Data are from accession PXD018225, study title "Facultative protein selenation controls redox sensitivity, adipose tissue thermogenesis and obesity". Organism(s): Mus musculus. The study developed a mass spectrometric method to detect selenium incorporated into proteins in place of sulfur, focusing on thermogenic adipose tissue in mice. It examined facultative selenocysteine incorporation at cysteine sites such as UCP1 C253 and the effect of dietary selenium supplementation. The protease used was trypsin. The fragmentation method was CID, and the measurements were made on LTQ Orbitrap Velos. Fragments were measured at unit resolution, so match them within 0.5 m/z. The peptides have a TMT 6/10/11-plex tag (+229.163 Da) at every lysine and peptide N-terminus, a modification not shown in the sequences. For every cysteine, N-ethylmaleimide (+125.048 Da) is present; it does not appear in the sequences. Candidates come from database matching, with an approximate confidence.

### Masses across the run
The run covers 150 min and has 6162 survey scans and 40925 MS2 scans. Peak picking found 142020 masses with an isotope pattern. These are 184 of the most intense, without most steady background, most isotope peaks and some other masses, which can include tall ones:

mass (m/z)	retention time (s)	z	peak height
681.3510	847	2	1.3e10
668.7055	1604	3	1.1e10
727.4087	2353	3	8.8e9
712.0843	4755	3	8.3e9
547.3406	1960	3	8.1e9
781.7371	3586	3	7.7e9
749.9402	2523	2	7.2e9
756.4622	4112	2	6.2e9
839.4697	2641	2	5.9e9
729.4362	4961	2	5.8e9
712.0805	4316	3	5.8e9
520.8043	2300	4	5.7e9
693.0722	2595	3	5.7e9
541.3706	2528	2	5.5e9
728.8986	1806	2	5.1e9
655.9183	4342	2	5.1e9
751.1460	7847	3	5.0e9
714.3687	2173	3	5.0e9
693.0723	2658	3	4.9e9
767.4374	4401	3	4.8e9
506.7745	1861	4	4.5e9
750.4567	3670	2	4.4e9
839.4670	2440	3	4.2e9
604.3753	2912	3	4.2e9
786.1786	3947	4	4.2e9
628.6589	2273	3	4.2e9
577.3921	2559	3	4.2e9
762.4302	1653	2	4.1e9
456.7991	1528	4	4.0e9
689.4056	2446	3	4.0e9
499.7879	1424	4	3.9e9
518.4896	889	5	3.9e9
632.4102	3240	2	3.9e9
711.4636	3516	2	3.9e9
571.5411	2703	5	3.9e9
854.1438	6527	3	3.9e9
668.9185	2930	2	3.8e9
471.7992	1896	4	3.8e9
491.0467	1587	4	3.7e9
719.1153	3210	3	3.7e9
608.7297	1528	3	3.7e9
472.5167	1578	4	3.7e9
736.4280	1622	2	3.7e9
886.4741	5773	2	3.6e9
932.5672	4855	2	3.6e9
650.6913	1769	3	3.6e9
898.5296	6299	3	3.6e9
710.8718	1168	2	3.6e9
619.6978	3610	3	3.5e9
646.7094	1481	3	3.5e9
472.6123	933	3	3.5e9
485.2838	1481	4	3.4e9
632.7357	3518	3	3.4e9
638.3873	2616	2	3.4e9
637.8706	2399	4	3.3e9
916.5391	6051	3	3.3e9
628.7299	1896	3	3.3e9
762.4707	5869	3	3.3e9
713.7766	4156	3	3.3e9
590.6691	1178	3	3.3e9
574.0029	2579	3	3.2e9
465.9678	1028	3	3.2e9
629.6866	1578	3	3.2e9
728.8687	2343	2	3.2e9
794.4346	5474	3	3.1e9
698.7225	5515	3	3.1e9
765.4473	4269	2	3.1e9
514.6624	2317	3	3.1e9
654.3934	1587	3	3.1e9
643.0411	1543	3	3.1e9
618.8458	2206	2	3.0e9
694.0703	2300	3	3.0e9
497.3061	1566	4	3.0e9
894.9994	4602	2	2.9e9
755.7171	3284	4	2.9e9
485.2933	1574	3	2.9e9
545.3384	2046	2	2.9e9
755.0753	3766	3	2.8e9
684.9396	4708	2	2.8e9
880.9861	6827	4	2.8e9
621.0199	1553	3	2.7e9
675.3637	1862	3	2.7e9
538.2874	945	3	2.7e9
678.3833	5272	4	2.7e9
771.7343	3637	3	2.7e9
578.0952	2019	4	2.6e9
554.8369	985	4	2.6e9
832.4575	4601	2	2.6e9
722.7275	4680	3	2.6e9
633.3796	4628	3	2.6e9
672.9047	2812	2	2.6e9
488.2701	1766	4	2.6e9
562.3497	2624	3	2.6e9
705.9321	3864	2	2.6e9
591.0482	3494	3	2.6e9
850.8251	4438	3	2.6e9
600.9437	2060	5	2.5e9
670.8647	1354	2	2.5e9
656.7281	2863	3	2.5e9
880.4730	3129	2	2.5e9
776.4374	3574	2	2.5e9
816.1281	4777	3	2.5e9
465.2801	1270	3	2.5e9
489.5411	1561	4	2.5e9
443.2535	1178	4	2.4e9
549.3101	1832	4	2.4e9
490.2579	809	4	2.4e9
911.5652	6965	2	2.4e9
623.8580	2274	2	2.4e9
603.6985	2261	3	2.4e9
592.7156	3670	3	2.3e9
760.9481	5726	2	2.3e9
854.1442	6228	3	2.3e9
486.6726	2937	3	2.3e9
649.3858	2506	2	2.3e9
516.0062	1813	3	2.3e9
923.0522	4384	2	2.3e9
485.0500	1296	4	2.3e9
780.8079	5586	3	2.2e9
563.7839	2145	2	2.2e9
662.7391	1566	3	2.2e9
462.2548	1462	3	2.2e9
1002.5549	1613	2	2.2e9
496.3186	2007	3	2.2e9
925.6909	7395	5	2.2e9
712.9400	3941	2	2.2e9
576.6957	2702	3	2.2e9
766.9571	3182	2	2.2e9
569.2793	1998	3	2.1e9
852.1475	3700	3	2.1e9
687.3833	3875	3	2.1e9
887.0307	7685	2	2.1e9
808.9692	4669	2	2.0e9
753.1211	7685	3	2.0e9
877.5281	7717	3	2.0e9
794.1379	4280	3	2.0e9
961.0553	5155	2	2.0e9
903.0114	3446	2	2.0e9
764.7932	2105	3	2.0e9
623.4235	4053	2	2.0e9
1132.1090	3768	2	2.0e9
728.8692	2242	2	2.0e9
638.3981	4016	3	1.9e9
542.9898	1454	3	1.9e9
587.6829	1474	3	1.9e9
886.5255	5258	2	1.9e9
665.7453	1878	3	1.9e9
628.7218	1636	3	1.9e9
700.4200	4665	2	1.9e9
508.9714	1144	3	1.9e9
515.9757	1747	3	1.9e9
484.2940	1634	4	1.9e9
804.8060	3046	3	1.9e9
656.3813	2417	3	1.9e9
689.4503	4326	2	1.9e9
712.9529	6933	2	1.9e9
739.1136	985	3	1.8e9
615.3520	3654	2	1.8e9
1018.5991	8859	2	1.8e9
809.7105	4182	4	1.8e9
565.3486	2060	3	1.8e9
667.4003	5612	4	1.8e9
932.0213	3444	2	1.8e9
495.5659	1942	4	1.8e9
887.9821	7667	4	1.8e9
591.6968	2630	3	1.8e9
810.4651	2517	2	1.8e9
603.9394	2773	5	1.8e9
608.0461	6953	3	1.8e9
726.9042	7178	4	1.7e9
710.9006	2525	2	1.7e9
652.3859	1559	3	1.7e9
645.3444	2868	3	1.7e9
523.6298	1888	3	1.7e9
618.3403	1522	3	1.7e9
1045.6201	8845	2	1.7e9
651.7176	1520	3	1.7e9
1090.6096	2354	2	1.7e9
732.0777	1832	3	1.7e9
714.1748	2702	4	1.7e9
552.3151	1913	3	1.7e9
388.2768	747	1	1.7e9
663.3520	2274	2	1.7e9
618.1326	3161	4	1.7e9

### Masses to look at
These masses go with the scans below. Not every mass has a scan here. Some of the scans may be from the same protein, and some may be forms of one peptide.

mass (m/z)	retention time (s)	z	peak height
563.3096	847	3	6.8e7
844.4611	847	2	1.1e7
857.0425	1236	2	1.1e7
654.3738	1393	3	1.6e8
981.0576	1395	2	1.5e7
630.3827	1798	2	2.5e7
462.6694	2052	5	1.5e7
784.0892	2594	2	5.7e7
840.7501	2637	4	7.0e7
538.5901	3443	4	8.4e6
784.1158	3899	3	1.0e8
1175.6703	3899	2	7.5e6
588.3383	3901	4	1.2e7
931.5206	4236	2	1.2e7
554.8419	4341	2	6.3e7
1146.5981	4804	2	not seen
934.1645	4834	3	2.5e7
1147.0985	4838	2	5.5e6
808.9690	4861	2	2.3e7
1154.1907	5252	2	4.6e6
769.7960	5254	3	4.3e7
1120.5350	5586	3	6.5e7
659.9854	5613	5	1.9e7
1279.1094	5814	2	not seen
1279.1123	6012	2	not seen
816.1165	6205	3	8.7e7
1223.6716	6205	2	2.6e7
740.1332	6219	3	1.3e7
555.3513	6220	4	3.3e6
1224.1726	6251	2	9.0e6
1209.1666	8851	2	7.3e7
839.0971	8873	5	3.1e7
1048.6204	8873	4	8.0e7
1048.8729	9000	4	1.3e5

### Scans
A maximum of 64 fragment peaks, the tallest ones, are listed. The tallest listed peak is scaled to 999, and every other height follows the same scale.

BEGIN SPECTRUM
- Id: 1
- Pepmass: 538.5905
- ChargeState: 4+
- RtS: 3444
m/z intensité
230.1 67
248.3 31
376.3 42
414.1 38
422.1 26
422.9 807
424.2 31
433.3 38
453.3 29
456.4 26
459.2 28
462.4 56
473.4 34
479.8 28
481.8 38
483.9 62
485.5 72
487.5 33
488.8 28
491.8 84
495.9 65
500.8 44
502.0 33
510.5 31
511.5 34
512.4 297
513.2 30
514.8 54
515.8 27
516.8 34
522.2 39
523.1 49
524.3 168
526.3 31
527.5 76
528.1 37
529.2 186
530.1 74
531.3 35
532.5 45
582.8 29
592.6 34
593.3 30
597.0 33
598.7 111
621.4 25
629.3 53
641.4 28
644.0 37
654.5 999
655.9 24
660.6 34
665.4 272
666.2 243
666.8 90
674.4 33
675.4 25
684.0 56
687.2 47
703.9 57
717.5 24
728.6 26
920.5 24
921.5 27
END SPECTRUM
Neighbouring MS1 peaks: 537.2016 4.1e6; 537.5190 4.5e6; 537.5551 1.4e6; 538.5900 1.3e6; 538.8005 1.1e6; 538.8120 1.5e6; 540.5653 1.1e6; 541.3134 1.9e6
Best hit: KMFTLLDVVNRK
Reliability: almost certain
Source protein: Chondroitin sulfate proteoglycan 4 (Cspg4, Q8VHY0)
Annotated peaks: y1 (376.3), y5(2+) (422.9), y2 (532.5), b7(2+) (654.5)

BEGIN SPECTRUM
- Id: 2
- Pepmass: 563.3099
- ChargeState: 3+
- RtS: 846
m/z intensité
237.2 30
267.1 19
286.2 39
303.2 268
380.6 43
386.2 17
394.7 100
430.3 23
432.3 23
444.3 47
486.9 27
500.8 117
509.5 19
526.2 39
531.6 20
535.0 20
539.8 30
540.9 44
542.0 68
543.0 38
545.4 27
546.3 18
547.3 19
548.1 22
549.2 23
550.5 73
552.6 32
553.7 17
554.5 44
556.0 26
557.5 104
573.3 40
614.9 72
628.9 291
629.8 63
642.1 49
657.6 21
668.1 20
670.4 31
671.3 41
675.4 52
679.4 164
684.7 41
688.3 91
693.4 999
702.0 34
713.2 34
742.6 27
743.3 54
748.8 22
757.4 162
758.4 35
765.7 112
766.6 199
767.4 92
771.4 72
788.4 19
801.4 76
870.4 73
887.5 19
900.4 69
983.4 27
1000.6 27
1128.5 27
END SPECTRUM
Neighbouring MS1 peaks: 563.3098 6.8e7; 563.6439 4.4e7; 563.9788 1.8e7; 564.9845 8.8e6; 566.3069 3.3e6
Best hit: SRWEVLQQEQR
Reliability: almost certain
Source protein: RAB6-interacting golgin (Gorab, Q8BRM2)
Annotated peaks: y2 (303.2), b4(2+) (394.7), y3 (432.3), b5(2+) (444.3), b6(2+) (500.8), precursor-18(3+) (557.5), b8(2+) (628.9), y5 (688.3), b9(2+) (693.4), b10(2+) (757.4), b4-17 (771.4), b4 (788.4), y6 (801.4), b5 (887.5), y7 (900.4), b6 (1000.6), b7 (1128.5)

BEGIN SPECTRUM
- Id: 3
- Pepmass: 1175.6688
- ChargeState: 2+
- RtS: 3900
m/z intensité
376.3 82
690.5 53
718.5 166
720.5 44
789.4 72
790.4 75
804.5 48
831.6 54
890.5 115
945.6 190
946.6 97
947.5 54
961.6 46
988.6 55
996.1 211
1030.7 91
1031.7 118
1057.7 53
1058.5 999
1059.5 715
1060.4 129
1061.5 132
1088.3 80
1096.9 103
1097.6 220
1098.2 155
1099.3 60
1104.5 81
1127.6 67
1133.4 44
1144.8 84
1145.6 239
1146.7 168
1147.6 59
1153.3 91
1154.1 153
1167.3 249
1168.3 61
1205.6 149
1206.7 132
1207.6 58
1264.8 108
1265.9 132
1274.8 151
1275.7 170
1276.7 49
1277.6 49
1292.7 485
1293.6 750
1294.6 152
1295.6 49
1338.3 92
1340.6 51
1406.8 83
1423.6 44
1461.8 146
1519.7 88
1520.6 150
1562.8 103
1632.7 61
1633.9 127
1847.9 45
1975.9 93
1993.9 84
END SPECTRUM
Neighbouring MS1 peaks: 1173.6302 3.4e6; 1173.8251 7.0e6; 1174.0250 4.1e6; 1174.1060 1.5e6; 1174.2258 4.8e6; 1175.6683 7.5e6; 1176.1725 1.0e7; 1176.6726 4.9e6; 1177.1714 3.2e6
Best hit: MKLNISFPATGCQK
Reliability: almost certain
Source protein: Small ribosomal subunit protein eS6 (Rps6, P62754)
Annotated peaks: y1 (376.3), a2 (690.5), b2 (718.5), y4 (789.4), b3 (831.6), y5 (890.5), b4 (945.6), b4 iso1 (946.6), y6 (961.6), a5 (1030.7), y7 (1058.5), y7 iso1 (1059.5), b6-18 (1127.6), b6 (1145.6), b6 iso1 (1146.7), y8 (1205.6), y8 iso1 (1206.7), b7-18 (1274.8), b7-17 (1275.7), b7-17 iso1 (1276.7), b7 or y9 (1292.7), y11 (1519.7), y12 (1632.7)

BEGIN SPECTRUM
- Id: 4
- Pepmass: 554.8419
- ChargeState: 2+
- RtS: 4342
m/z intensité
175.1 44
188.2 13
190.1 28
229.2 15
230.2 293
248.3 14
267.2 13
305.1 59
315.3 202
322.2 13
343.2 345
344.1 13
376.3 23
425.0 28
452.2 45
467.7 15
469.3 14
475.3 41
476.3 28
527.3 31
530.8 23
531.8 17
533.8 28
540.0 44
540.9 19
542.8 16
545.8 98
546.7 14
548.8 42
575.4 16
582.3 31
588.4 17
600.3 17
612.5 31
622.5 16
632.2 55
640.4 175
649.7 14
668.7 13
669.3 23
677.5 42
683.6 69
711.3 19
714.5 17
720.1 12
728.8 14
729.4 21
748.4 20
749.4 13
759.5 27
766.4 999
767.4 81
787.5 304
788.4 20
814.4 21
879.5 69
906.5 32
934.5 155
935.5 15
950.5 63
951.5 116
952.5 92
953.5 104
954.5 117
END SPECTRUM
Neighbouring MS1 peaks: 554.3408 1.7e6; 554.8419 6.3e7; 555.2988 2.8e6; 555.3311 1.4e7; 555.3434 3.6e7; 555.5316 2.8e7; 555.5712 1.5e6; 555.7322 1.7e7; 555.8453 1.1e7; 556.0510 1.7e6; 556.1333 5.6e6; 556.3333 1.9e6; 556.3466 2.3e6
Best hit: LPSLFFR
Reliability: almost certain
Source protein: Alkylglycerol monooxygenase (Agmo, Q8BS35)
Annotated peaks: y1 (175.1), y2-17 (305.1), a1 (315.3), y2 (322.2), b1 (343.2), y3-17 (452.2), b3 (527.3), precursor-18(2+) (545.8), y4 (582.3), a4 (612.5), b4 (640.4), y5 (669.3), y6-18 (748.4), a5 (759.5), y6 (766.4), y6 iso1 (767.4), b5 (787.5), b5 iso1 (788.4), a6 (906.5), b6 (934.5), b6 iso1 (935.5)

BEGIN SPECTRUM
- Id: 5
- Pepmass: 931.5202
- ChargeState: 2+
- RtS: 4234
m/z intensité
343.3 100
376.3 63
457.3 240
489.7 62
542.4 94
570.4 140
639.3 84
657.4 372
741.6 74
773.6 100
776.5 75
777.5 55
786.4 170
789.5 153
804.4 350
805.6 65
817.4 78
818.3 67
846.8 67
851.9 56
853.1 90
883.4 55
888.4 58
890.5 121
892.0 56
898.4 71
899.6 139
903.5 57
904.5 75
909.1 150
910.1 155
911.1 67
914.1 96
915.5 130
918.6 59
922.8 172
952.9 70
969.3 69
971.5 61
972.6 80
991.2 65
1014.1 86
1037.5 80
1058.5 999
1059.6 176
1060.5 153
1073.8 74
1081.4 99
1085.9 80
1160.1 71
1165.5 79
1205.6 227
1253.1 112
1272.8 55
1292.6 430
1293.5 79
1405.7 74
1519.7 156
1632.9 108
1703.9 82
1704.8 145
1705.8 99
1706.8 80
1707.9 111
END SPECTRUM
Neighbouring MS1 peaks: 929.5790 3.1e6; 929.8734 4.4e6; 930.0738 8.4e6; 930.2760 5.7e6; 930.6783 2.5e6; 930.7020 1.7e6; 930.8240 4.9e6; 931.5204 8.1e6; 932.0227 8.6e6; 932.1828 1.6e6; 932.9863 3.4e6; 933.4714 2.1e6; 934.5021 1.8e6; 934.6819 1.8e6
Compared with scan 3, this peptide measures about 488.30 Da lighter. The peaks in common include that scan's y1, y4, y5, y7, y8 and y11. Moved by the same mass: that scan's b3 to 343.3 (b1 here), b4 to 457.3 (b2 here), b6 to 657.4 (b4 here).
Best hit: LNISFPATGCQK
Reliability: almost certain
Source protein: Small ribosomal subunit protein eS6 (Rps6, P62754)
Annotated peaks: b1 (343.3), y1 (376.3), b2 (457.3), a3 (542.4), b3 (570.4), b4-18 (639.3), b4 (657.4), a5 (776.5), b5-18 (786.4), y4 (789.5), b5 (804.4), b5 iso1 (805.6), b6-18 (883.4), y5 (890.5), precursor-18(2+) (922.8), b7 (972.6), y7 (1058.5), y7 iso1 (1059.6), b8 (1073.8), y8 (1205.6), y9 (1292.6), y9 iso1 (1293.5), y10 (1405.7), y11 (1519.7)

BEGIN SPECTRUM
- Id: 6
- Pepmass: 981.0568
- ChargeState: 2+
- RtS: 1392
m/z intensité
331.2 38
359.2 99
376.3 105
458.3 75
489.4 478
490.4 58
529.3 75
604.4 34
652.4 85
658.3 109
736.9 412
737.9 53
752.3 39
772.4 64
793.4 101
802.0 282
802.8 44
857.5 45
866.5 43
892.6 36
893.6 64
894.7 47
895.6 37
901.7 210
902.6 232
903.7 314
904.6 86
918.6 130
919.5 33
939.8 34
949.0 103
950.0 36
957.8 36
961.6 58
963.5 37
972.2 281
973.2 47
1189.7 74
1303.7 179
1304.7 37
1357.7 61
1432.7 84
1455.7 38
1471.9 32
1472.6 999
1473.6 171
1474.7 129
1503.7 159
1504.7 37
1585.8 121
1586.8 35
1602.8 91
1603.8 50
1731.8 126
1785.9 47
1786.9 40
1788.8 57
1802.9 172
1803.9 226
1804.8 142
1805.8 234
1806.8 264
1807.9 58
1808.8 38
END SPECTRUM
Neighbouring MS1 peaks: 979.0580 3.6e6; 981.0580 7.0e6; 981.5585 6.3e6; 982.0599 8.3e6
Best hit: EVAENCKDIK
Reliability: almost certain
Source protein: Isocitrate dehydrogenase [NAD] subunit alpha, mitochondrial (Idh3a, Q9D6R2)
Annotated peaks: a1 (331.2), b1 (359.2), y1 (376.3), b2 (458.3), y2 (489.4), y2 iso1 (490.4), b3 (529.3), y3 (604.4), y6(2+) (652.4), b4 (658.3), b8(2+) (736.9), y8(2+) (752.3), b5 (772.4), y9(2+) (802.0), y4 (961.6), precursor-18(2+) (972.2), y5 (1189.7), y6 (1303.7), y6 iso1 (1304.7), b7 (1357.7), y7 (1432.7), b8-17 (1455.7), b8 (1472.6), b8 iso1 (1473.6), y8 (1503.7), y8 iso1 (1504.7), b9 (1585.8), b9 iso1 (1586.8), y9 (1602.8), y9 iso1 (1603.8)

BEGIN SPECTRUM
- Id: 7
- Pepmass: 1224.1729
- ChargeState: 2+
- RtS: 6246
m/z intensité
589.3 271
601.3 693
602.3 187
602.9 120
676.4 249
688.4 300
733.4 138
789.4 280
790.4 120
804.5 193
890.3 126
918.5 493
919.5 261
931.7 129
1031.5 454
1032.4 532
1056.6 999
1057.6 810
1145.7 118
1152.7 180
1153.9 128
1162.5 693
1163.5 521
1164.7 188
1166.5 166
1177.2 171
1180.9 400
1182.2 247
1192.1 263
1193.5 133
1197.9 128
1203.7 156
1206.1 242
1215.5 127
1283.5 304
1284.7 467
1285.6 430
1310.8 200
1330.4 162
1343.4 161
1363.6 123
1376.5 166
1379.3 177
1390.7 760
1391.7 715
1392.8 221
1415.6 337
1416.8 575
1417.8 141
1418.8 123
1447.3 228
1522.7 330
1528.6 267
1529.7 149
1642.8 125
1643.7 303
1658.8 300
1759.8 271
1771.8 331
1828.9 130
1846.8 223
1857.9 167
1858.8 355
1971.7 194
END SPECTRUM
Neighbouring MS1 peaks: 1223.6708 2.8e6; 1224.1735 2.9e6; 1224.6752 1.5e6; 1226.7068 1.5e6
Best hit: FVLSGANIMCPGLTSPGAK isolated at M+1
Reliability: about even
Close rivals: FVLSGAN[Deamidated]IMCPGLTSPGAK (about even)
Either deamidation, or the instrument picked a heavier isotope.
Source protein: Malignant T-cell-amplified sequence 1 (Mcts1, Q9DB27) (or a close relative)
Annotated peaks (top candidate): b3 (589.3), y4 (601.3), y4 iso1 (602.3), b4 (676.4), y5 (688.4), b5 (733.4), y6 (789.4), y6 iso1 (790.4), b6 (804.5), b7 (918.5), b7 iso1 (919.5), b8 (1031.5), y9 (1056.6), y9 iso1 (1057.6), b9-17 (1145.7), b9 (1162.5), b9 iso1 (1163.5), y10 (1284.7), y10 iso1 (1285.6), b10 (1390.7), b10 iso1 (1391.7), y11 (1415.6), y12 (1528.6), y12 iso1 (1529.7), y13 (1642.8), b15-17 (1828.9), y16 (1857.9)

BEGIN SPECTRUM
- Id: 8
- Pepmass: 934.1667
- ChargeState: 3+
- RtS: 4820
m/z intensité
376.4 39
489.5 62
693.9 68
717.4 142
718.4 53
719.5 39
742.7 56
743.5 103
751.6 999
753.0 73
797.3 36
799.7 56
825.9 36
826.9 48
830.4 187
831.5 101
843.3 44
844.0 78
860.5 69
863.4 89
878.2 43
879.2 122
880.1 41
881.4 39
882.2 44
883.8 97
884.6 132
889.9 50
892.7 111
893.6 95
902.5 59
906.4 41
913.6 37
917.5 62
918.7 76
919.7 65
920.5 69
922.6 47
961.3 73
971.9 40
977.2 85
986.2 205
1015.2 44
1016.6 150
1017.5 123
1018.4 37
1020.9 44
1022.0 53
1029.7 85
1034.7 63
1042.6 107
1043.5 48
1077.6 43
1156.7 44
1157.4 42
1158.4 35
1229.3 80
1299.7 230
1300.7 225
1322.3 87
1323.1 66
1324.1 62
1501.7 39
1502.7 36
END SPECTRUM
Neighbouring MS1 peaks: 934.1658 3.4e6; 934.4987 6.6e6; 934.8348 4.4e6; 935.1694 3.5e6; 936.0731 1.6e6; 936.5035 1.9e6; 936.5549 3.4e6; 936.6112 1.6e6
Best hit: DKPEEEAEDPSVWLCLK
Reliability: almost certain
Source protein: Ubiquitin carboxyl-terminal hydrolase 16 (Usp16, Q99LG0)
Annotated peaks: y1 (376.4), y2 (489.5), b8(2+) (693.9), y3 (717.4), y3 iso1 (718.4), b9(2+) (751.6), y4 (830.4), y4 iso1 (831.5), y12-18(2+) (863.4), b12-18(2+) (883.8), b13-18(2+) (977.2), b13(2+) (986.2), y5 (1016.6), y5 iso1 (1017.5), a5 (1029.7), b14(2+) (1042.6), b15(2+) (1156.7), y8 (1299.7), y8 iso1 (1300.7), b9 (1501.7), b9 iso1 (1502.7)

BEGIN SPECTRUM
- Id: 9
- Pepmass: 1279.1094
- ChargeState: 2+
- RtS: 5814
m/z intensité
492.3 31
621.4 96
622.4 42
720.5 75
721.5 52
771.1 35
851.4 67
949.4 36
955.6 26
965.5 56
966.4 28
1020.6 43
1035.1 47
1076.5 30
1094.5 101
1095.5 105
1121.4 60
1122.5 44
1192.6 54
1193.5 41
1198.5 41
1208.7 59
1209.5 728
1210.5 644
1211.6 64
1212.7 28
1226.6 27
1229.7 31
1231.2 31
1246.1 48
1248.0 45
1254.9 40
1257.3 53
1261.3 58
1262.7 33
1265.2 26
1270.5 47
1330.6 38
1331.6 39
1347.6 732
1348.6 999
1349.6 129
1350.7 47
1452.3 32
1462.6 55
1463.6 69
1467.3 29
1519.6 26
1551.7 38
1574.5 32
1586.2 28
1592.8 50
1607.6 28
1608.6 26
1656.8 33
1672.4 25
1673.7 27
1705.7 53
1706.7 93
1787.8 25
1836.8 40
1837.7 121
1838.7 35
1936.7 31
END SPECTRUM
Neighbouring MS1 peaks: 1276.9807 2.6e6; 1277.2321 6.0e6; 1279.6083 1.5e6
Best hit: VYEVMNEDPETAFCTLANR isolated at M+1
Reliability: highly likely
Source protein: Ubiquitin carboxyl-terminal hydrolase 16 (Usp16, Q99LG0)
Annotated peaks: b2 (492.3), b3 (621.4), b3 iso1 (622.4), b4 (720.5), b5 (851.4), y7 (949.4), b6 (965.5), b6 iso1 (966.4), b7-18 (1076.5), b7 (1094.5), b8-17 (1192.6), b8-17 iso1 (1193.5), b8 (1209.5), b8 iso1 (1210.5), y11-17 (1330.6), y11-17 iso1 (1331.6), y11 (1347.6), y12 (1462.6), b11-17 (1519.6), y14 (1705.7), y15 (1836.8)

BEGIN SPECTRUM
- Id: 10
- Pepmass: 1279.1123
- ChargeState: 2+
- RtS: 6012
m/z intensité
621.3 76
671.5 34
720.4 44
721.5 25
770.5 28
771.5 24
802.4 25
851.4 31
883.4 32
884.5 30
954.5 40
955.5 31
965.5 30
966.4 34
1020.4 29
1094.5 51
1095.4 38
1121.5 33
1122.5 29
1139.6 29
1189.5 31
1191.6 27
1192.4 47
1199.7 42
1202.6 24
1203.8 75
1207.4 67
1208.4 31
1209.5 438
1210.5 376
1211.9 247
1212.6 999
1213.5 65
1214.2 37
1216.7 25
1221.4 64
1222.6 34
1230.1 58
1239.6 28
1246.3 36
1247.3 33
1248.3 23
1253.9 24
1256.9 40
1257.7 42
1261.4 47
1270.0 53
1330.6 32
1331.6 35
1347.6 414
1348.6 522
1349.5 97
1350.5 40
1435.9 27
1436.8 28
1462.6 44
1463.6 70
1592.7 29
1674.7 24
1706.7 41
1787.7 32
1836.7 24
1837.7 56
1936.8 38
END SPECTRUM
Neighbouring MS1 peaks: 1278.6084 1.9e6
Best hit: VYEVMNEDPETAFCTLANR isolated at M+1
Reliability: highly likely
Close rivals: VYEVMNEDPETAFCTLAN[Deamidated]R (less likely)
Either deamidation, or the instrument picked a heavier isotope.
Source protein: Ubiquitin carboxyl-terminal hydrolase 16 (Usp16, Q99LG0)
Annotated peaks (top candidate): b3 (621.3), b4 (720.4), b4 iso1 (721.5), y6 (802.4), b5 (851.4), b6 (965.5), y8 (1020.4), b7 (1094.5), b7 iso1 (1095.4), y9 (1121.5), y9 iso1 (1122.5), b8-18 (1191.6), b8-17 (1192.4), b8 (1209.5), b8 iso1 (1210.5), y11-17 (1330.6), y11 (1347.6), y12 (1462.6), y15 (1836.7)

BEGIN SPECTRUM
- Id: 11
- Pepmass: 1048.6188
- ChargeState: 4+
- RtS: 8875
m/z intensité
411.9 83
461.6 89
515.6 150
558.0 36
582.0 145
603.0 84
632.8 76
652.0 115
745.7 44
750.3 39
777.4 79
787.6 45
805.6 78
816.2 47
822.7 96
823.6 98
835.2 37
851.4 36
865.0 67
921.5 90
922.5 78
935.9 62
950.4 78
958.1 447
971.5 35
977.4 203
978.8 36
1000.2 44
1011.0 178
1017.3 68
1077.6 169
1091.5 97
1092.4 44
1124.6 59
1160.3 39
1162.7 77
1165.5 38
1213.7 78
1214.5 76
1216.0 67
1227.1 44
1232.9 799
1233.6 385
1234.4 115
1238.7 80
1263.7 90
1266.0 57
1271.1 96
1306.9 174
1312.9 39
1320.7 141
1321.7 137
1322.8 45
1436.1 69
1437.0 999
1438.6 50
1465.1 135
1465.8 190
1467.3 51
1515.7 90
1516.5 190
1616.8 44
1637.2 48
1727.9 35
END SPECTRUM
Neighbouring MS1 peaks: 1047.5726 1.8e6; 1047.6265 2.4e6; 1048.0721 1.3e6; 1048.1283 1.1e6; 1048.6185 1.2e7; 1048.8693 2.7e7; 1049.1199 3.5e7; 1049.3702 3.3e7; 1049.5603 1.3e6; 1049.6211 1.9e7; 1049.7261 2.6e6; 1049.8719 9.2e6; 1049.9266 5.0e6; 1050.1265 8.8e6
Best hit: TLAPPLVQITGPYFPTLPGLVLQVLEPPQHGALQK
Reliability: highly likely
Source protein: Chondroitin sulfate proteoglycan 4 (Cspg4, Q8VHY0)
Annotated peaks: b6(2+) (411.9), b7(2+) (461.6), b3 (515.6), b9(2+) (582.0), y9(2+) (603.0), b6 (822.7), b7 (921.5), y24(3+) (958.1), y16(2+) (1000.2), y18(2+) (1077.6), b9 (1162.7), y21(2+) (1232.9), b10 (1263.7), b11 (1320.7), b11 iso1 (1321.7), y25(2+) (1465.1), y26(2+) (1515.7), b14 (1727.9)

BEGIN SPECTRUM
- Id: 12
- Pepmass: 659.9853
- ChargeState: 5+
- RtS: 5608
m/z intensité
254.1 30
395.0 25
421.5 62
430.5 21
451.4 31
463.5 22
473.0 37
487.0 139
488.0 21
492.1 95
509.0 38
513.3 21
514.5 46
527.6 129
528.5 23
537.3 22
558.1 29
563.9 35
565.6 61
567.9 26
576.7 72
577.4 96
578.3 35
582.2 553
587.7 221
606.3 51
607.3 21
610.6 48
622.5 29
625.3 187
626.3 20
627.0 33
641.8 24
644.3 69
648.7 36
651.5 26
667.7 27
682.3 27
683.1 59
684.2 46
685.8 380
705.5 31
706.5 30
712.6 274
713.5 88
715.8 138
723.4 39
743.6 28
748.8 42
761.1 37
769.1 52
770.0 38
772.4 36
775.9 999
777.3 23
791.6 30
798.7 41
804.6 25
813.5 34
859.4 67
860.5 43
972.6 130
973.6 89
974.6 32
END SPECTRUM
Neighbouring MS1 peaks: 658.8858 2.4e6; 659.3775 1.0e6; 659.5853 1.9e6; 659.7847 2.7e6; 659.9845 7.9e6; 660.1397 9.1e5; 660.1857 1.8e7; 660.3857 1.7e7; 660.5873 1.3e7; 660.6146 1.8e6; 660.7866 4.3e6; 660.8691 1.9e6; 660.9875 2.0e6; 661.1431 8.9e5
Best hit: unknown

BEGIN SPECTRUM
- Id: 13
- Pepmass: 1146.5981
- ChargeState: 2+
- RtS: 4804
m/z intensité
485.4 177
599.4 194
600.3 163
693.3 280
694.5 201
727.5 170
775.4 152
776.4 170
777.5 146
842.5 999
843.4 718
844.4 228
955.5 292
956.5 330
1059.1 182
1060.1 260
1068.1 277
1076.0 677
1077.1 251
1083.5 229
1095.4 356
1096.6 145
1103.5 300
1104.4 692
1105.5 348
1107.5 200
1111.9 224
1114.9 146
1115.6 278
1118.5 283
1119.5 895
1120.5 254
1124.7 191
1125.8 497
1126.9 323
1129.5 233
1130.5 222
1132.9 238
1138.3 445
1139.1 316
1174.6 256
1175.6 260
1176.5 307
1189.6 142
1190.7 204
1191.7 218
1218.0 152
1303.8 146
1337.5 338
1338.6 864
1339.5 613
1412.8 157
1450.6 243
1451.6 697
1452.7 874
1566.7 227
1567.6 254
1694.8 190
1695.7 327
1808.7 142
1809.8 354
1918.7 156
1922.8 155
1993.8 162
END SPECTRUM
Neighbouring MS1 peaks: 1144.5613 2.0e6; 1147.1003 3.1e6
Best hit: AALNGADIYAGCCTLK
Reliability: highly likely
Source protein: Heterogeneous nuclear ribonucleoprotein L-like (Hnrnpll, Q921F4)
Annotated peaks: b3 (485.4), b4 (599.4), b6 (727.5), b7 (842.5), b8 (955.5), y6 (1103.5), b9 (1118.5), y7 (1174.6), b10 (1189.6), y8 (1337.5), y9 (1450.6)

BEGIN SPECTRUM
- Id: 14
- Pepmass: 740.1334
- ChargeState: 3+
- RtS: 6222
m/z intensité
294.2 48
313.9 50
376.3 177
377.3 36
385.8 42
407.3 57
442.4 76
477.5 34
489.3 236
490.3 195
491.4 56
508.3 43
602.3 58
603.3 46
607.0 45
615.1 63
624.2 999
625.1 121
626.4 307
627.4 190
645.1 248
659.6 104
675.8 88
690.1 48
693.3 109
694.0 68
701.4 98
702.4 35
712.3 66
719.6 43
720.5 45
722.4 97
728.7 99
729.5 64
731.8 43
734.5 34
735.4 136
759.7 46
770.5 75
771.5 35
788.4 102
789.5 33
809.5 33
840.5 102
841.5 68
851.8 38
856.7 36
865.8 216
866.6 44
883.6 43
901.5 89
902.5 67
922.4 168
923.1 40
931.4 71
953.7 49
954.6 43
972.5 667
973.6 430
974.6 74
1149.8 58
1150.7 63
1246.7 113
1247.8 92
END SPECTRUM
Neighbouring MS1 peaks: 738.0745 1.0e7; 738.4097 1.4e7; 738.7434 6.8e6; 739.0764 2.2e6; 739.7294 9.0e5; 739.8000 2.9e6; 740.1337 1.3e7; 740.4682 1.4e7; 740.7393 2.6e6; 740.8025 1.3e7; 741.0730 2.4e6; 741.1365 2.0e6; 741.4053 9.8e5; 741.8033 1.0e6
Best hit: QMLVSLAPPVLTLHLK
Reliability: almost certain
Source protein: Ubiquitin carboxyl-terminal hydrolase 16 (Usp16, Q99LG0)
Annotated peaks: y1 (376.3), y1 iso1 (377.3), y2 (489.3), b3 (602.3), y9(2+) (624.2), y3 (626.4), y10(2+) (659.6), b4 (701.4), b4 iso1 (702.4), y4-17 (722.4), y12(2+) (759.7), b5 (788.4), b5 iso1 (789.5), y5 (840.5), y5 iso1 (841.5), y14(2+) or b14(2+) (865.8), b6 (901.5), b15(2+) or y15-18(2+) (922.4), y6 (953.7), b7 (972.5), b7 iso1 (973.6), y8 (1149.8), y9 (1246.7), y9 iso1 (1247.8)

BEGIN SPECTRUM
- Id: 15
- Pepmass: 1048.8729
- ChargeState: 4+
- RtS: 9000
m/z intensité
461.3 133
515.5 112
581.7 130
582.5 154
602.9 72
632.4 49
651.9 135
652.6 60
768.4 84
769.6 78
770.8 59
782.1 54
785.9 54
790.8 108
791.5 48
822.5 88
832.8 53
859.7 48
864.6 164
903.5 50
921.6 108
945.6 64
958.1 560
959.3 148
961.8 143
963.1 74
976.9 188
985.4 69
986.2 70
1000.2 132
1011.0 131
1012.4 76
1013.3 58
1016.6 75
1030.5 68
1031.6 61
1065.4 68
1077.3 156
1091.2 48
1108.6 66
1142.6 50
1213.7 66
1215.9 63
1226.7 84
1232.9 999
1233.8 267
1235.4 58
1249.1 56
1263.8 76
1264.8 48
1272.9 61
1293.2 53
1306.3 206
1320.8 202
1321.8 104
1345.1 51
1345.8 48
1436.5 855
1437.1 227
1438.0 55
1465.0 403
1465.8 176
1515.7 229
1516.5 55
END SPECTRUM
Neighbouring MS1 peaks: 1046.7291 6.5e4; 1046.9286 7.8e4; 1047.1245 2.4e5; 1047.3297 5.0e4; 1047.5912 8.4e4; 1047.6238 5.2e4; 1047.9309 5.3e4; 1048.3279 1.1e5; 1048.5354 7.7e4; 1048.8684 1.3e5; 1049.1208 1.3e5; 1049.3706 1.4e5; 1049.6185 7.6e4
Best hit: TLAPPLVQITGPYFPTLPGLVLQVLEPPQHGALQK isolated at M+1
Reliability: highly likely
Source protein: Chondroitin sulfate proteoglycan 4 (Cspg4, Q8VHY0)
Annotated peaks: b7(2+) (461.3), b3 (515.5), y9(2+) (602.9), b6 (822.5), y6-18 or b14(2+) (864.6), b7 (921.6), y24(3+) (958.1), y25(3+) (976.9), y16(2+) (1000.2), y26(3+) or b17-18(2+) (1011.0), y18(2+) (1077.3), y32(3+) (1226.7), y21(2+) (1232.9), b10 (1263.8), b10 iso1 (1264.8), y22(2+) (1306.3), b11 (1320.8), b11 iso1 (1321.8), y24(2+) (1436.5), y25(2+) (1465.0), y26(2+) (1515.7)

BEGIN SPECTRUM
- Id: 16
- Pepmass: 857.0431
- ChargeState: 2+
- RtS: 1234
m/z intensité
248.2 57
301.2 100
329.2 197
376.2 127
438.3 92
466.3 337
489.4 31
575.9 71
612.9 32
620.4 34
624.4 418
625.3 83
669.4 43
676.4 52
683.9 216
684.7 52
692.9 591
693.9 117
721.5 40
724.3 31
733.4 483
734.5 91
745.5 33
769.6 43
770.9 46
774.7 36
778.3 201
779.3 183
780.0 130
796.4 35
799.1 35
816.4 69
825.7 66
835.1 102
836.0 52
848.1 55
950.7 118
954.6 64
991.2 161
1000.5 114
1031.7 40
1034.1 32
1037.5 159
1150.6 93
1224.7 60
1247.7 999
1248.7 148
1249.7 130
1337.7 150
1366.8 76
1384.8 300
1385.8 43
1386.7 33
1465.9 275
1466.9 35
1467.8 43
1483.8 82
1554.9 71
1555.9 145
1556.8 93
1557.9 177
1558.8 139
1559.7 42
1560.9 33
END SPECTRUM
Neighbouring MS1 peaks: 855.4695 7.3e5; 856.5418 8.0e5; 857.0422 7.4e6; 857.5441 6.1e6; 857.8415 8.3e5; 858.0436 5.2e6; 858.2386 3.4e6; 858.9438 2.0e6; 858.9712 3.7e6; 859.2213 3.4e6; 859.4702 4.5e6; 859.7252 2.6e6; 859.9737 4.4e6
Best hit: GRGRGGLPLMIK
Reliability: more likely than not
Source protein: Histone-lysine N-methyltransferase 2B (Kmt2b, O08550), if the peptide is right
Annotated peaks: y1 (376.2), y2 (489.4), y3 (620.4), b11(2+) (669.4), y4 (733.4), y4 iso1 (734.5), precursor-18(2+) (848.1), y7 (1000.5), b10 (1224.7), b11 (1337.7)

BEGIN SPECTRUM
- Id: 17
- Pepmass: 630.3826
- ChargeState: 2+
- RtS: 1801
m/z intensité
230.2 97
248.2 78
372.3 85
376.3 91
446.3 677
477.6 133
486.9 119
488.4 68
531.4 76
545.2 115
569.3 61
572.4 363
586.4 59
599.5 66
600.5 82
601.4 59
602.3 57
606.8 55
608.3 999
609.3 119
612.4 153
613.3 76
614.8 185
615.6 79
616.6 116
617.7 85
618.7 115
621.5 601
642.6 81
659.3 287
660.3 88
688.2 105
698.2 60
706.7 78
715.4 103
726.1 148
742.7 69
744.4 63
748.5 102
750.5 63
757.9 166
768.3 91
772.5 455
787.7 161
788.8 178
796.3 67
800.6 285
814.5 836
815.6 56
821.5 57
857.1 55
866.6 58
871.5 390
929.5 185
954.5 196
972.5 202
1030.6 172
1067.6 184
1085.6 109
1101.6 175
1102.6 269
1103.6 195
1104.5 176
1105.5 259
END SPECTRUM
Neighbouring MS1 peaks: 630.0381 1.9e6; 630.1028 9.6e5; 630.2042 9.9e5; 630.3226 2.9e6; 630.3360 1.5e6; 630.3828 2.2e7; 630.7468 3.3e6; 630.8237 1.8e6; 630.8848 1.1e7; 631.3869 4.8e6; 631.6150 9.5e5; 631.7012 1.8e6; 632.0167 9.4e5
Best hit: TDVNIVTIR
Reliability: almost certain
Source protein: Isocitrate dehydrogenase [NAD] subunit alpha, mitochondrial (Idh3a, Q9D6R2)
Annotated peaks: y3-17 (372.3), b2 (446.3), y4 (488.4), b3 (545.2), precursor-18(2+) (621.5), b4 (659.3), b4 iso1 (660.3), y6 (715.4), a5 (744.4), b5 (772.5), y7 (814.5), y7 iso1 (815.6), b6 (871.5), y8 (929.5), b7-18 (954.5), b7 (972.5), b8-18 (1067.6), b8 (1085.6)

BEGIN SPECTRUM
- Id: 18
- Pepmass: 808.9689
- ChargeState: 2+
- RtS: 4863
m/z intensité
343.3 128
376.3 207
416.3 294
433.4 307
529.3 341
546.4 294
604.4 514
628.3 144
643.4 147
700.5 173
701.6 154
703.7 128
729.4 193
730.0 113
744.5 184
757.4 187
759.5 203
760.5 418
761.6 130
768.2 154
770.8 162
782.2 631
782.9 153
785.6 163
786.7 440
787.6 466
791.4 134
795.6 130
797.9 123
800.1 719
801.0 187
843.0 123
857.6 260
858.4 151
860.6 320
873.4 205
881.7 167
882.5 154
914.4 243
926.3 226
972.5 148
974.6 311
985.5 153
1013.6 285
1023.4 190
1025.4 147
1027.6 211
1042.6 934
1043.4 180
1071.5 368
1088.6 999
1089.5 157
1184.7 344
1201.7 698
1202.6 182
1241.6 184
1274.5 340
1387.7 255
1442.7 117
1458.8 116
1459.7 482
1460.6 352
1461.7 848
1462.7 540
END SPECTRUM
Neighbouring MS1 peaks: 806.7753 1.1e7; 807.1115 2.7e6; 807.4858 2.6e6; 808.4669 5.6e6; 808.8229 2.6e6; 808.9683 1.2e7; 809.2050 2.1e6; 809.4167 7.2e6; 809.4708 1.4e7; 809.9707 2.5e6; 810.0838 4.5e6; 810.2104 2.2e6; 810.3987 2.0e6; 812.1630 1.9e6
Best hit: WLCTNVLGK
Reliability: almost certain
Source protein: Death-associated protein kinase 1 (Dapk1, Q80YE7)
Annotated peaks: y1 (376.3), b1 (416.3), y2 (433.4), b2 (529.3), y3 (546.4), a3 (729.4), b3 (757.4), y5 (759.5), precursor-18(2+) (800.1), y6 (860.6), b5 (972.5), b6 (1071.5), y7 (1088.6), y7 iso1 (1089.5), b7 (1184.7), y8 (1201.7), y8 iso1 (1202.6), b8 (1241.6)

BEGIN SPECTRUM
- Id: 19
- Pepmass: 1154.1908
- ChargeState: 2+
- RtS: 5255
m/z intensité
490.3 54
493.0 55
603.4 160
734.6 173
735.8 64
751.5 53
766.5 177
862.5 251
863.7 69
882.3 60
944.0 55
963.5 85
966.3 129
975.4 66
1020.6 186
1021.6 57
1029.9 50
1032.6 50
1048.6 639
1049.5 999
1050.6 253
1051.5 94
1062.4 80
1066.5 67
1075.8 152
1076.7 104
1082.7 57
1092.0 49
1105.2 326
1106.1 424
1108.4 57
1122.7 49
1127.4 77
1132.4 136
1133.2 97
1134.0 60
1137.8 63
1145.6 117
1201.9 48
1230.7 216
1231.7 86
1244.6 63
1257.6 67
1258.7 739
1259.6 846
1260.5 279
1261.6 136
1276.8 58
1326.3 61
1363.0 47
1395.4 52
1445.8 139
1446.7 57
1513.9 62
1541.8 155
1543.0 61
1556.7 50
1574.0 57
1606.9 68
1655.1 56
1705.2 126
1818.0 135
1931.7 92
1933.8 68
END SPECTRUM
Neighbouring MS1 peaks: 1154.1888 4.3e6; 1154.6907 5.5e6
Best hit: FKQWPIPWYLNK
Reliability: almost certain
Source protein: Large ribosomal subunit protein uL29m (Mrpl47, Q8K2Y7)
Annotated peaks: y2 (490.3), y3 (603.4), b2 (734.6), y4 (766.5), b3 (862.5), b3 iso1 (863.7), y11(2+) (966.3), a4 (1020.6), y6-17 (1032.6), b4 (1048.6), y6 (1049.5), y6 iso1 (1050.6), a6 (1230.7), b6 (1258.7), y8 (1259.6), y8 iso1 (1260.5), y9 (1445.8), y9 iso1 (1446.7), a8 (1513.9), b8 (1541.8), b8 iso1 (1543.0), b10 (1818.0)

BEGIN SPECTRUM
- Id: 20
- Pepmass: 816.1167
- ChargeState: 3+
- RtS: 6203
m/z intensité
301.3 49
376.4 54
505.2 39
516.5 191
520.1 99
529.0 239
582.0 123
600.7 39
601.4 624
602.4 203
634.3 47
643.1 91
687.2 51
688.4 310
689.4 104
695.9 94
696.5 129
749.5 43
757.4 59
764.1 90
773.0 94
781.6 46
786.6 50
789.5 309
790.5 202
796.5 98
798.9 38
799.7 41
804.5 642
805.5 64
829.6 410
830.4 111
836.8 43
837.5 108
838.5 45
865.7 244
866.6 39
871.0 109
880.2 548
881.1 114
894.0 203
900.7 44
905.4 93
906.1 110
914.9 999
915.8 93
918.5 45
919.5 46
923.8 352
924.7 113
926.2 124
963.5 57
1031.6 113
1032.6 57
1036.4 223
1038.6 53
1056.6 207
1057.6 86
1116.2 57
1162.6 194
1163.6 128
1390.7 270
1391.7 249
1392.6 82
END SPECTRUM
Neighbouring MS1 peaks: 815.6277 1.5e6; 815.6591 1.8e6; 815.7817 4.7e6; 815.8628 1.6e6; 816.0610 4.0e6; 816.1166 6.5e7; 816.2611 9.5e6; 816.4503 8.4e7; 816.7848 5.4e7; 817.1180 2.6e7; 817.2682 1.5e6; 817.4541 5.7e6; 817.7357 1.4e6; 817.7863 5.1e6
Best hit: FVLSGANIMCPGLTSPGAK
Reliability: almost certain
Source protein: Malignant T-cell-amplified sequence 1 (Mcts1, Q9DB27) (or a close relative)
Annotated peaks: y4(2+) (301.3), y1 (376.4), b8(2+) (516.5), y9(2+) (529.0), b9(2+) (582.0), y4 (601.4), y4 iso1 (602.4), y10(2+) (643.1), y5 (688.4), y5 iso1 (689.4), b10(2+) (695.9), b12-18(2+) (764.1), b12(2+) (773.0), y6 (789.5), y6 iso1 (790.5), b6 (804.5), b6 iso1 (805.5), b13(2+) (829.6), b14-18(2+) (871.0), b14(2+) (880.2), b7 (918.5), b15(2+) (923.8), b8 (1031.6), b8 iso1 (1032.6), b18(2+) (1036.4), y9-18 (1038.6), y9 (1056.6), y9 iso1 (1057.6), b9 (1162.6), b9 iso1 (1163.6), b10 (1390.7), b10 iso1 (1391.7)

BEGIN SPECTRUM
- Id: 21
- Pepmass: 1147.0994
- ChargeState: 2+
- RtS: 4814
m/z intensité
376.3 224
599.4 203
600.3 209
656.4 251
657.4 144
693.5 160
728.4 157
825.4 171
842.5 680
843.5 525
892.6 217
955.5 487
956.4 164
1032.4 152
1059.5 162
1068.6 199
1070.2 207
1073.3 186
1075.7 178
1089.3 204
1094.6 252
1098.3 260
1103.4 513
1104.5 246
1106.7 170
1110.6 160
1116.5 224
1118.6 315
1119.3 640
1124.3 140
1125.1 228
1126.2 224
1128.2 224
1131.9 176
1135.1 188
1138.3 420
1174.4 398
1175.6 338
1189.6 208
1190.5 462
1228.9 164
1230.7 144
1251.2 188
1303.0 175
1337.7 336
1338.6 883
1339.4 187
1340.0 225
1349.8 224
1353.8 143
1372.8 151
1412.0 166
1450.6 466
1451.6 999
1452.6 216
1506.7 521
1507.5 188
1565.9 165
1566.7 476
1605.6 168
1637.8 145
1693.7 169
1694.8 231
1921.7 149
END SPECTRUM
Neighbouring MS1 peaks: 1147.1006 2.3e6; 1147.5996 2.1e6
Best hit: AALNGADIYAGCCTLK isolated at M+1
Reliability: highly likely
Source protein: Heterogeneous nuclear ribonucleoprotein L-like (Hnrnpll, Q921F4)
Annotated peaks: y1 (376.3), b4 (599.4), b5 (656.4), b7-17 (825.4), b7 (842.5), b8 (955.5), b8 iso1 (956.4), y6 (1103.4), y6 iso1 (1104.5), b9 (1118.6), y7 (1174.4), b10 (1189.6), y8 (1337.7), y9 (1450.6), y10 (1565.9), y12 (1693.7)

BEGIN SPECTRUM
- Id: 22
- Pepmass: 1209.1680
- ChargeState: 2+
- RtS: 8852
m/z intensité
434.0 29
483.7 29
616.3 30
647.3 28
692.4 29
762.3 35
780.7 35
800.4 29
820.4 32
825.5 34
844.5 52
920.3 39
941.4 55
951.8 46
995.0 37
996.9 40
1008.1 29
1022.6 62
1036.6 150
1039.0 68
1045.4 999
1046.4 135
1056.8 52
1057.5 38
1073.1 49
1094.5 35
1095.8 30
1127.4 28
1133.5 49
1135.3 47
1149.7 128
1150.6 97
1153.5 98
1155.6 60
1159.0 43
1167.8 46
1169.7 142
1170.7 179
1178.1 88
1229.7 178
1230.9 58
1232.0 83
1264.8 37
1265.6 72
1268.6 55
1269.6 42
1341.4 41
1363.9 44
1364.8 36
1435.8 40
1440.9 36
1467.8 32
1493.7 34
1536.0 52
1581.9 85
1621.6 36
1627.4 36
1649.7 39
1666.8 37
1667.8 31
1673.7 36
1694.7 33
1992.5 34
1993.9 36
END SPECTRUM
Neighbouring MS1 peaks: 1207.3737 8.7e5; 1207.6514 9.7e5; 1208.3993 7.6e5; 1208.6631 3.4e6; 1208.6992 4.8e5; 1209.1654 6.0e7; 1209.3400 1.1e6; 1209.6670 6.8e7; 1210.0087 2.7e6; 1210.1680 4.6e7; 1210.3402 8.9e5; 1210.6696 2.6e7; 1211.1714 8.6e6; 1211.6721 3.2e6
Best hit: VPPEVMTAVDQALQEFGK
Reliability: highly likely
Source protein: Peroxisomal 2,4-dienoyl-CoA reductase [(3E)-enoyl-CoA-producing] (Decr2, Q9WV68)
Annotated peaks: y4-17 (692.4), y5-17 (820.4), b8-18 (1036.6), y17(2+) (1045.4), y8 (1149.7), y8 iso1 (1150.6), b9 (1153.5), y9 (1264.8), b10 (1268.6), b10 iso1 (1269.6), y10 (1363.9), y10 iso1 (1364.8), b12 (1467.8), y12 (1536.0), y13 (1666.8), y13 iso1 (1667.8)

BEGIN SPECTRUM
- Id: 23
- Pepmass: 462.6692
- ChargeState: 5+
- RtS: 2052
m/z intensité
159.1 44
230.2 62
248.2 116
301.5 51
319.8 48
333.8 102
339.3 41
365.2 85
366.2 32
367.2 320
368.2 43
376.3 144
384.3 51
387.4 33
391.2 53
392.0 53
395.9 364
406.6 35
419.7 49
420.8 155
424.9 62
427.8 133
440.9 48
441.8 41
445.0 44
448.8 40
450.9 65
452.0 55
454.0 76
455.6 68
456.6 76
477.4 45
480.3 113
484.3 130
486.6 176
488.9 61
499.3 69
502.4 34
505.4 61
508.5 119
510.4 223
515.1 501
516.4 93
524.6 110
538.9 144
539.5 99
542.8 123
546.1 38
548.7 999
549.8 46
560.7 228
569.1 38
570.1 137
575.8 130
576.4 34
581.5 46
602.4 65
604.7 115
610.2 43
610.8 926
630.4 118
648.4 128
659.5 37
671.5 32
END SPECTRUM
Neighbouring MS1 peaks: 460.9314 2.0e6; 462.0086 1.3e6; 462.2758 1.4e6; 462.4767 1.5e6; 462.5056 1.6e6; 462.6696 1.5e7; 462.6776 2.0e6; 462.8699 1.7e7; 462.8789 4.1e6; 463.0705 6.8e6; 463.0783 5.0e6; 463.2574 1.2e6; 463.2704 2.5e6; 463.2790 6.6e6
Best hit: no confident match

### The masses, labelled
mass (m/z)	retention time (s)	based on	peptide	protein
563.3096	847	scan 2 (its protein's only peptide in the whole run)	SRWEVLQQEQR	Gorab (rests on one peptide)
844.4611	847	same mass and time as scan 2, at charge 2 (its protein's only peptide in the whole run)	SRWEVLQQEQR	Gorab (rests on one peptide)
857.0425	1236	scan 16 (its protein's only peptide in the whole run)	GRGRGGLPLMIK (uncertain)	Kmt2b, if the peptide is right (rests on one peptide)
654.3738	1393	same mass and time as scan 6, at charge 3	EVAENCKDIK	Idh3a
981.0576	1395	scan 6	EVAENCKDIK	Idh3a
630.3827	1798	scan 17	TDVNIVTIR	Idh3a
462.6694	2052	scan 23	unlabelled	-
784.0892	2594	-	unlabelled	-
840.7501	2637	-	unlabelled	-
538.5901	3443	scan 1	KMFTLLDVVNRK	Cspg4
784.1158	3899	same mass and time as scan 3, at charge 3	MKLNISFPATGCQK	Rps6
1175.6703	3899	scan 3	MKLNISFPATGCQK	Rps6
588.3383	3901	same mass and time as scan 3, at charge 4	MKLNISFPATGCQK	Rps6
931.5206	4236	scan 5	LNISFPATGCQK	Rps6
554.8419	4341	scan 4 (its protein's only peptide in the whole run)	LPSLFFR	Agmo (rests on one peptide)
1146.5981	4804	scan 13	AALNGADIYAGCCTLK	Hnrnpll
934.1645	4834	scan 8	DKPEEEAEDPSVWLCLK	Usp16
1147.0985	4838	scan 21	AALNGADIYAGCCTLK isolated at M+1	Hnrnpll
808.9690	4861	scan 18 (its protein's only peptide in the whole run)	WLCTNVLGK	Dapk1 (rests on one peptide)
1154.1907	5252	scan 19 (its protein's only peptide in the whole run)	FKQWPIPWYLNK	Mrpl47 (rests on one peptide)
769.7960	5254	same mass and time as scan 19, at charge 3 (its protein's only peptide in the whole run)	FKQWPIPWYLNK	Mrpl47 (rests on one peptide)
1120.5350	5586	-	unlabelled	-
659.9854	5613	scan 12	unlabelled	-
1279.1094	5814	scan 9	VYEVMNEDPETAFCTLANR isolated at M+1	Usp16
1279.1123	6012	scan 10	VYEVMNEDPETAFCTLANR isolated at M+1	Usp16
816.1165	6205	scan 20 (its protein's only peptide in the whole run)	FVLSGANIMCPGLTSPGAK	Mcts1 (or a close relative) (rests on one peptide)
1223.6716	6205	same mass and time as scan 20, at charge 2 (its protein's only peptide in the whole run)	FVLSGANIMCPGLTSPGAK	Mcts1 (or a close relative) (rests on one peptide)
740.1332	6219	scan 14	QMLVSLAPPVLTLHLK	Usp16
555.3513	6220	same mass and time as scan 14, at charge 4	QMLVSLAPPVLTLHLK	Usp16
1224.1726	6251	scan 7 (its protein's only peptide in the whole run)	FVLSGANIMCPGLTSPGAK isolated at M+1 (uncertain)	Mcts1 (or a close relative) (rests on one peptide)
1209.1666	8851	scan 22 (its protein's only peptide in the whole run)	VPPEVMTAVDQALQEFGK	Decr2 (rests on one peptide)
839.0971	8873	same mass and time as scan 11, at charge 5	TLAPPLVQITGPYFPTLPGLVLQVLEPPQHGALQK	Cspg4
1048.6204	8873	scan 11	TLAPPLVQITGPYFPTLPGLVLQVLEPPQHGALQK	Cspg4
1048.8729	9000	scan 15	TLAPPLVQITGPYFPTLPGLVLQVLEPPQHGALQK isolated at M+1	Cspg4

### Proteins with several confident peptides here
- Scans 1, 11 and 15: 2 peptides of Chondroitin sulfate proteoglycan 4 (Cspg4, Q8VHY0). These scans cover residues 493-504 and 1379-1413 of its 2327 residues.
- Scans 3 and 5: 2 peptides of Small ribosomal subunit protein eS6 (Rps6, P62754). These scans cover residues 1-14 of its 249 residues.
- Scans 6 and 17: 2 peptides of Isocitrate dehydrogenase [NAD] subunit alpha, mitochondrial (Idh3a, Q9D6R2). These scans cover residues 138-146 and 217-226 of its 366 residues.
- Scans 8, 9, 10 and 14: 3 peptides of Ubiquitin carboxyl-terminal hydrolase 16 (Usp16, Q99LG0). These scans cover residues 59-75, 606-624 and 684-699 of its 825 residues.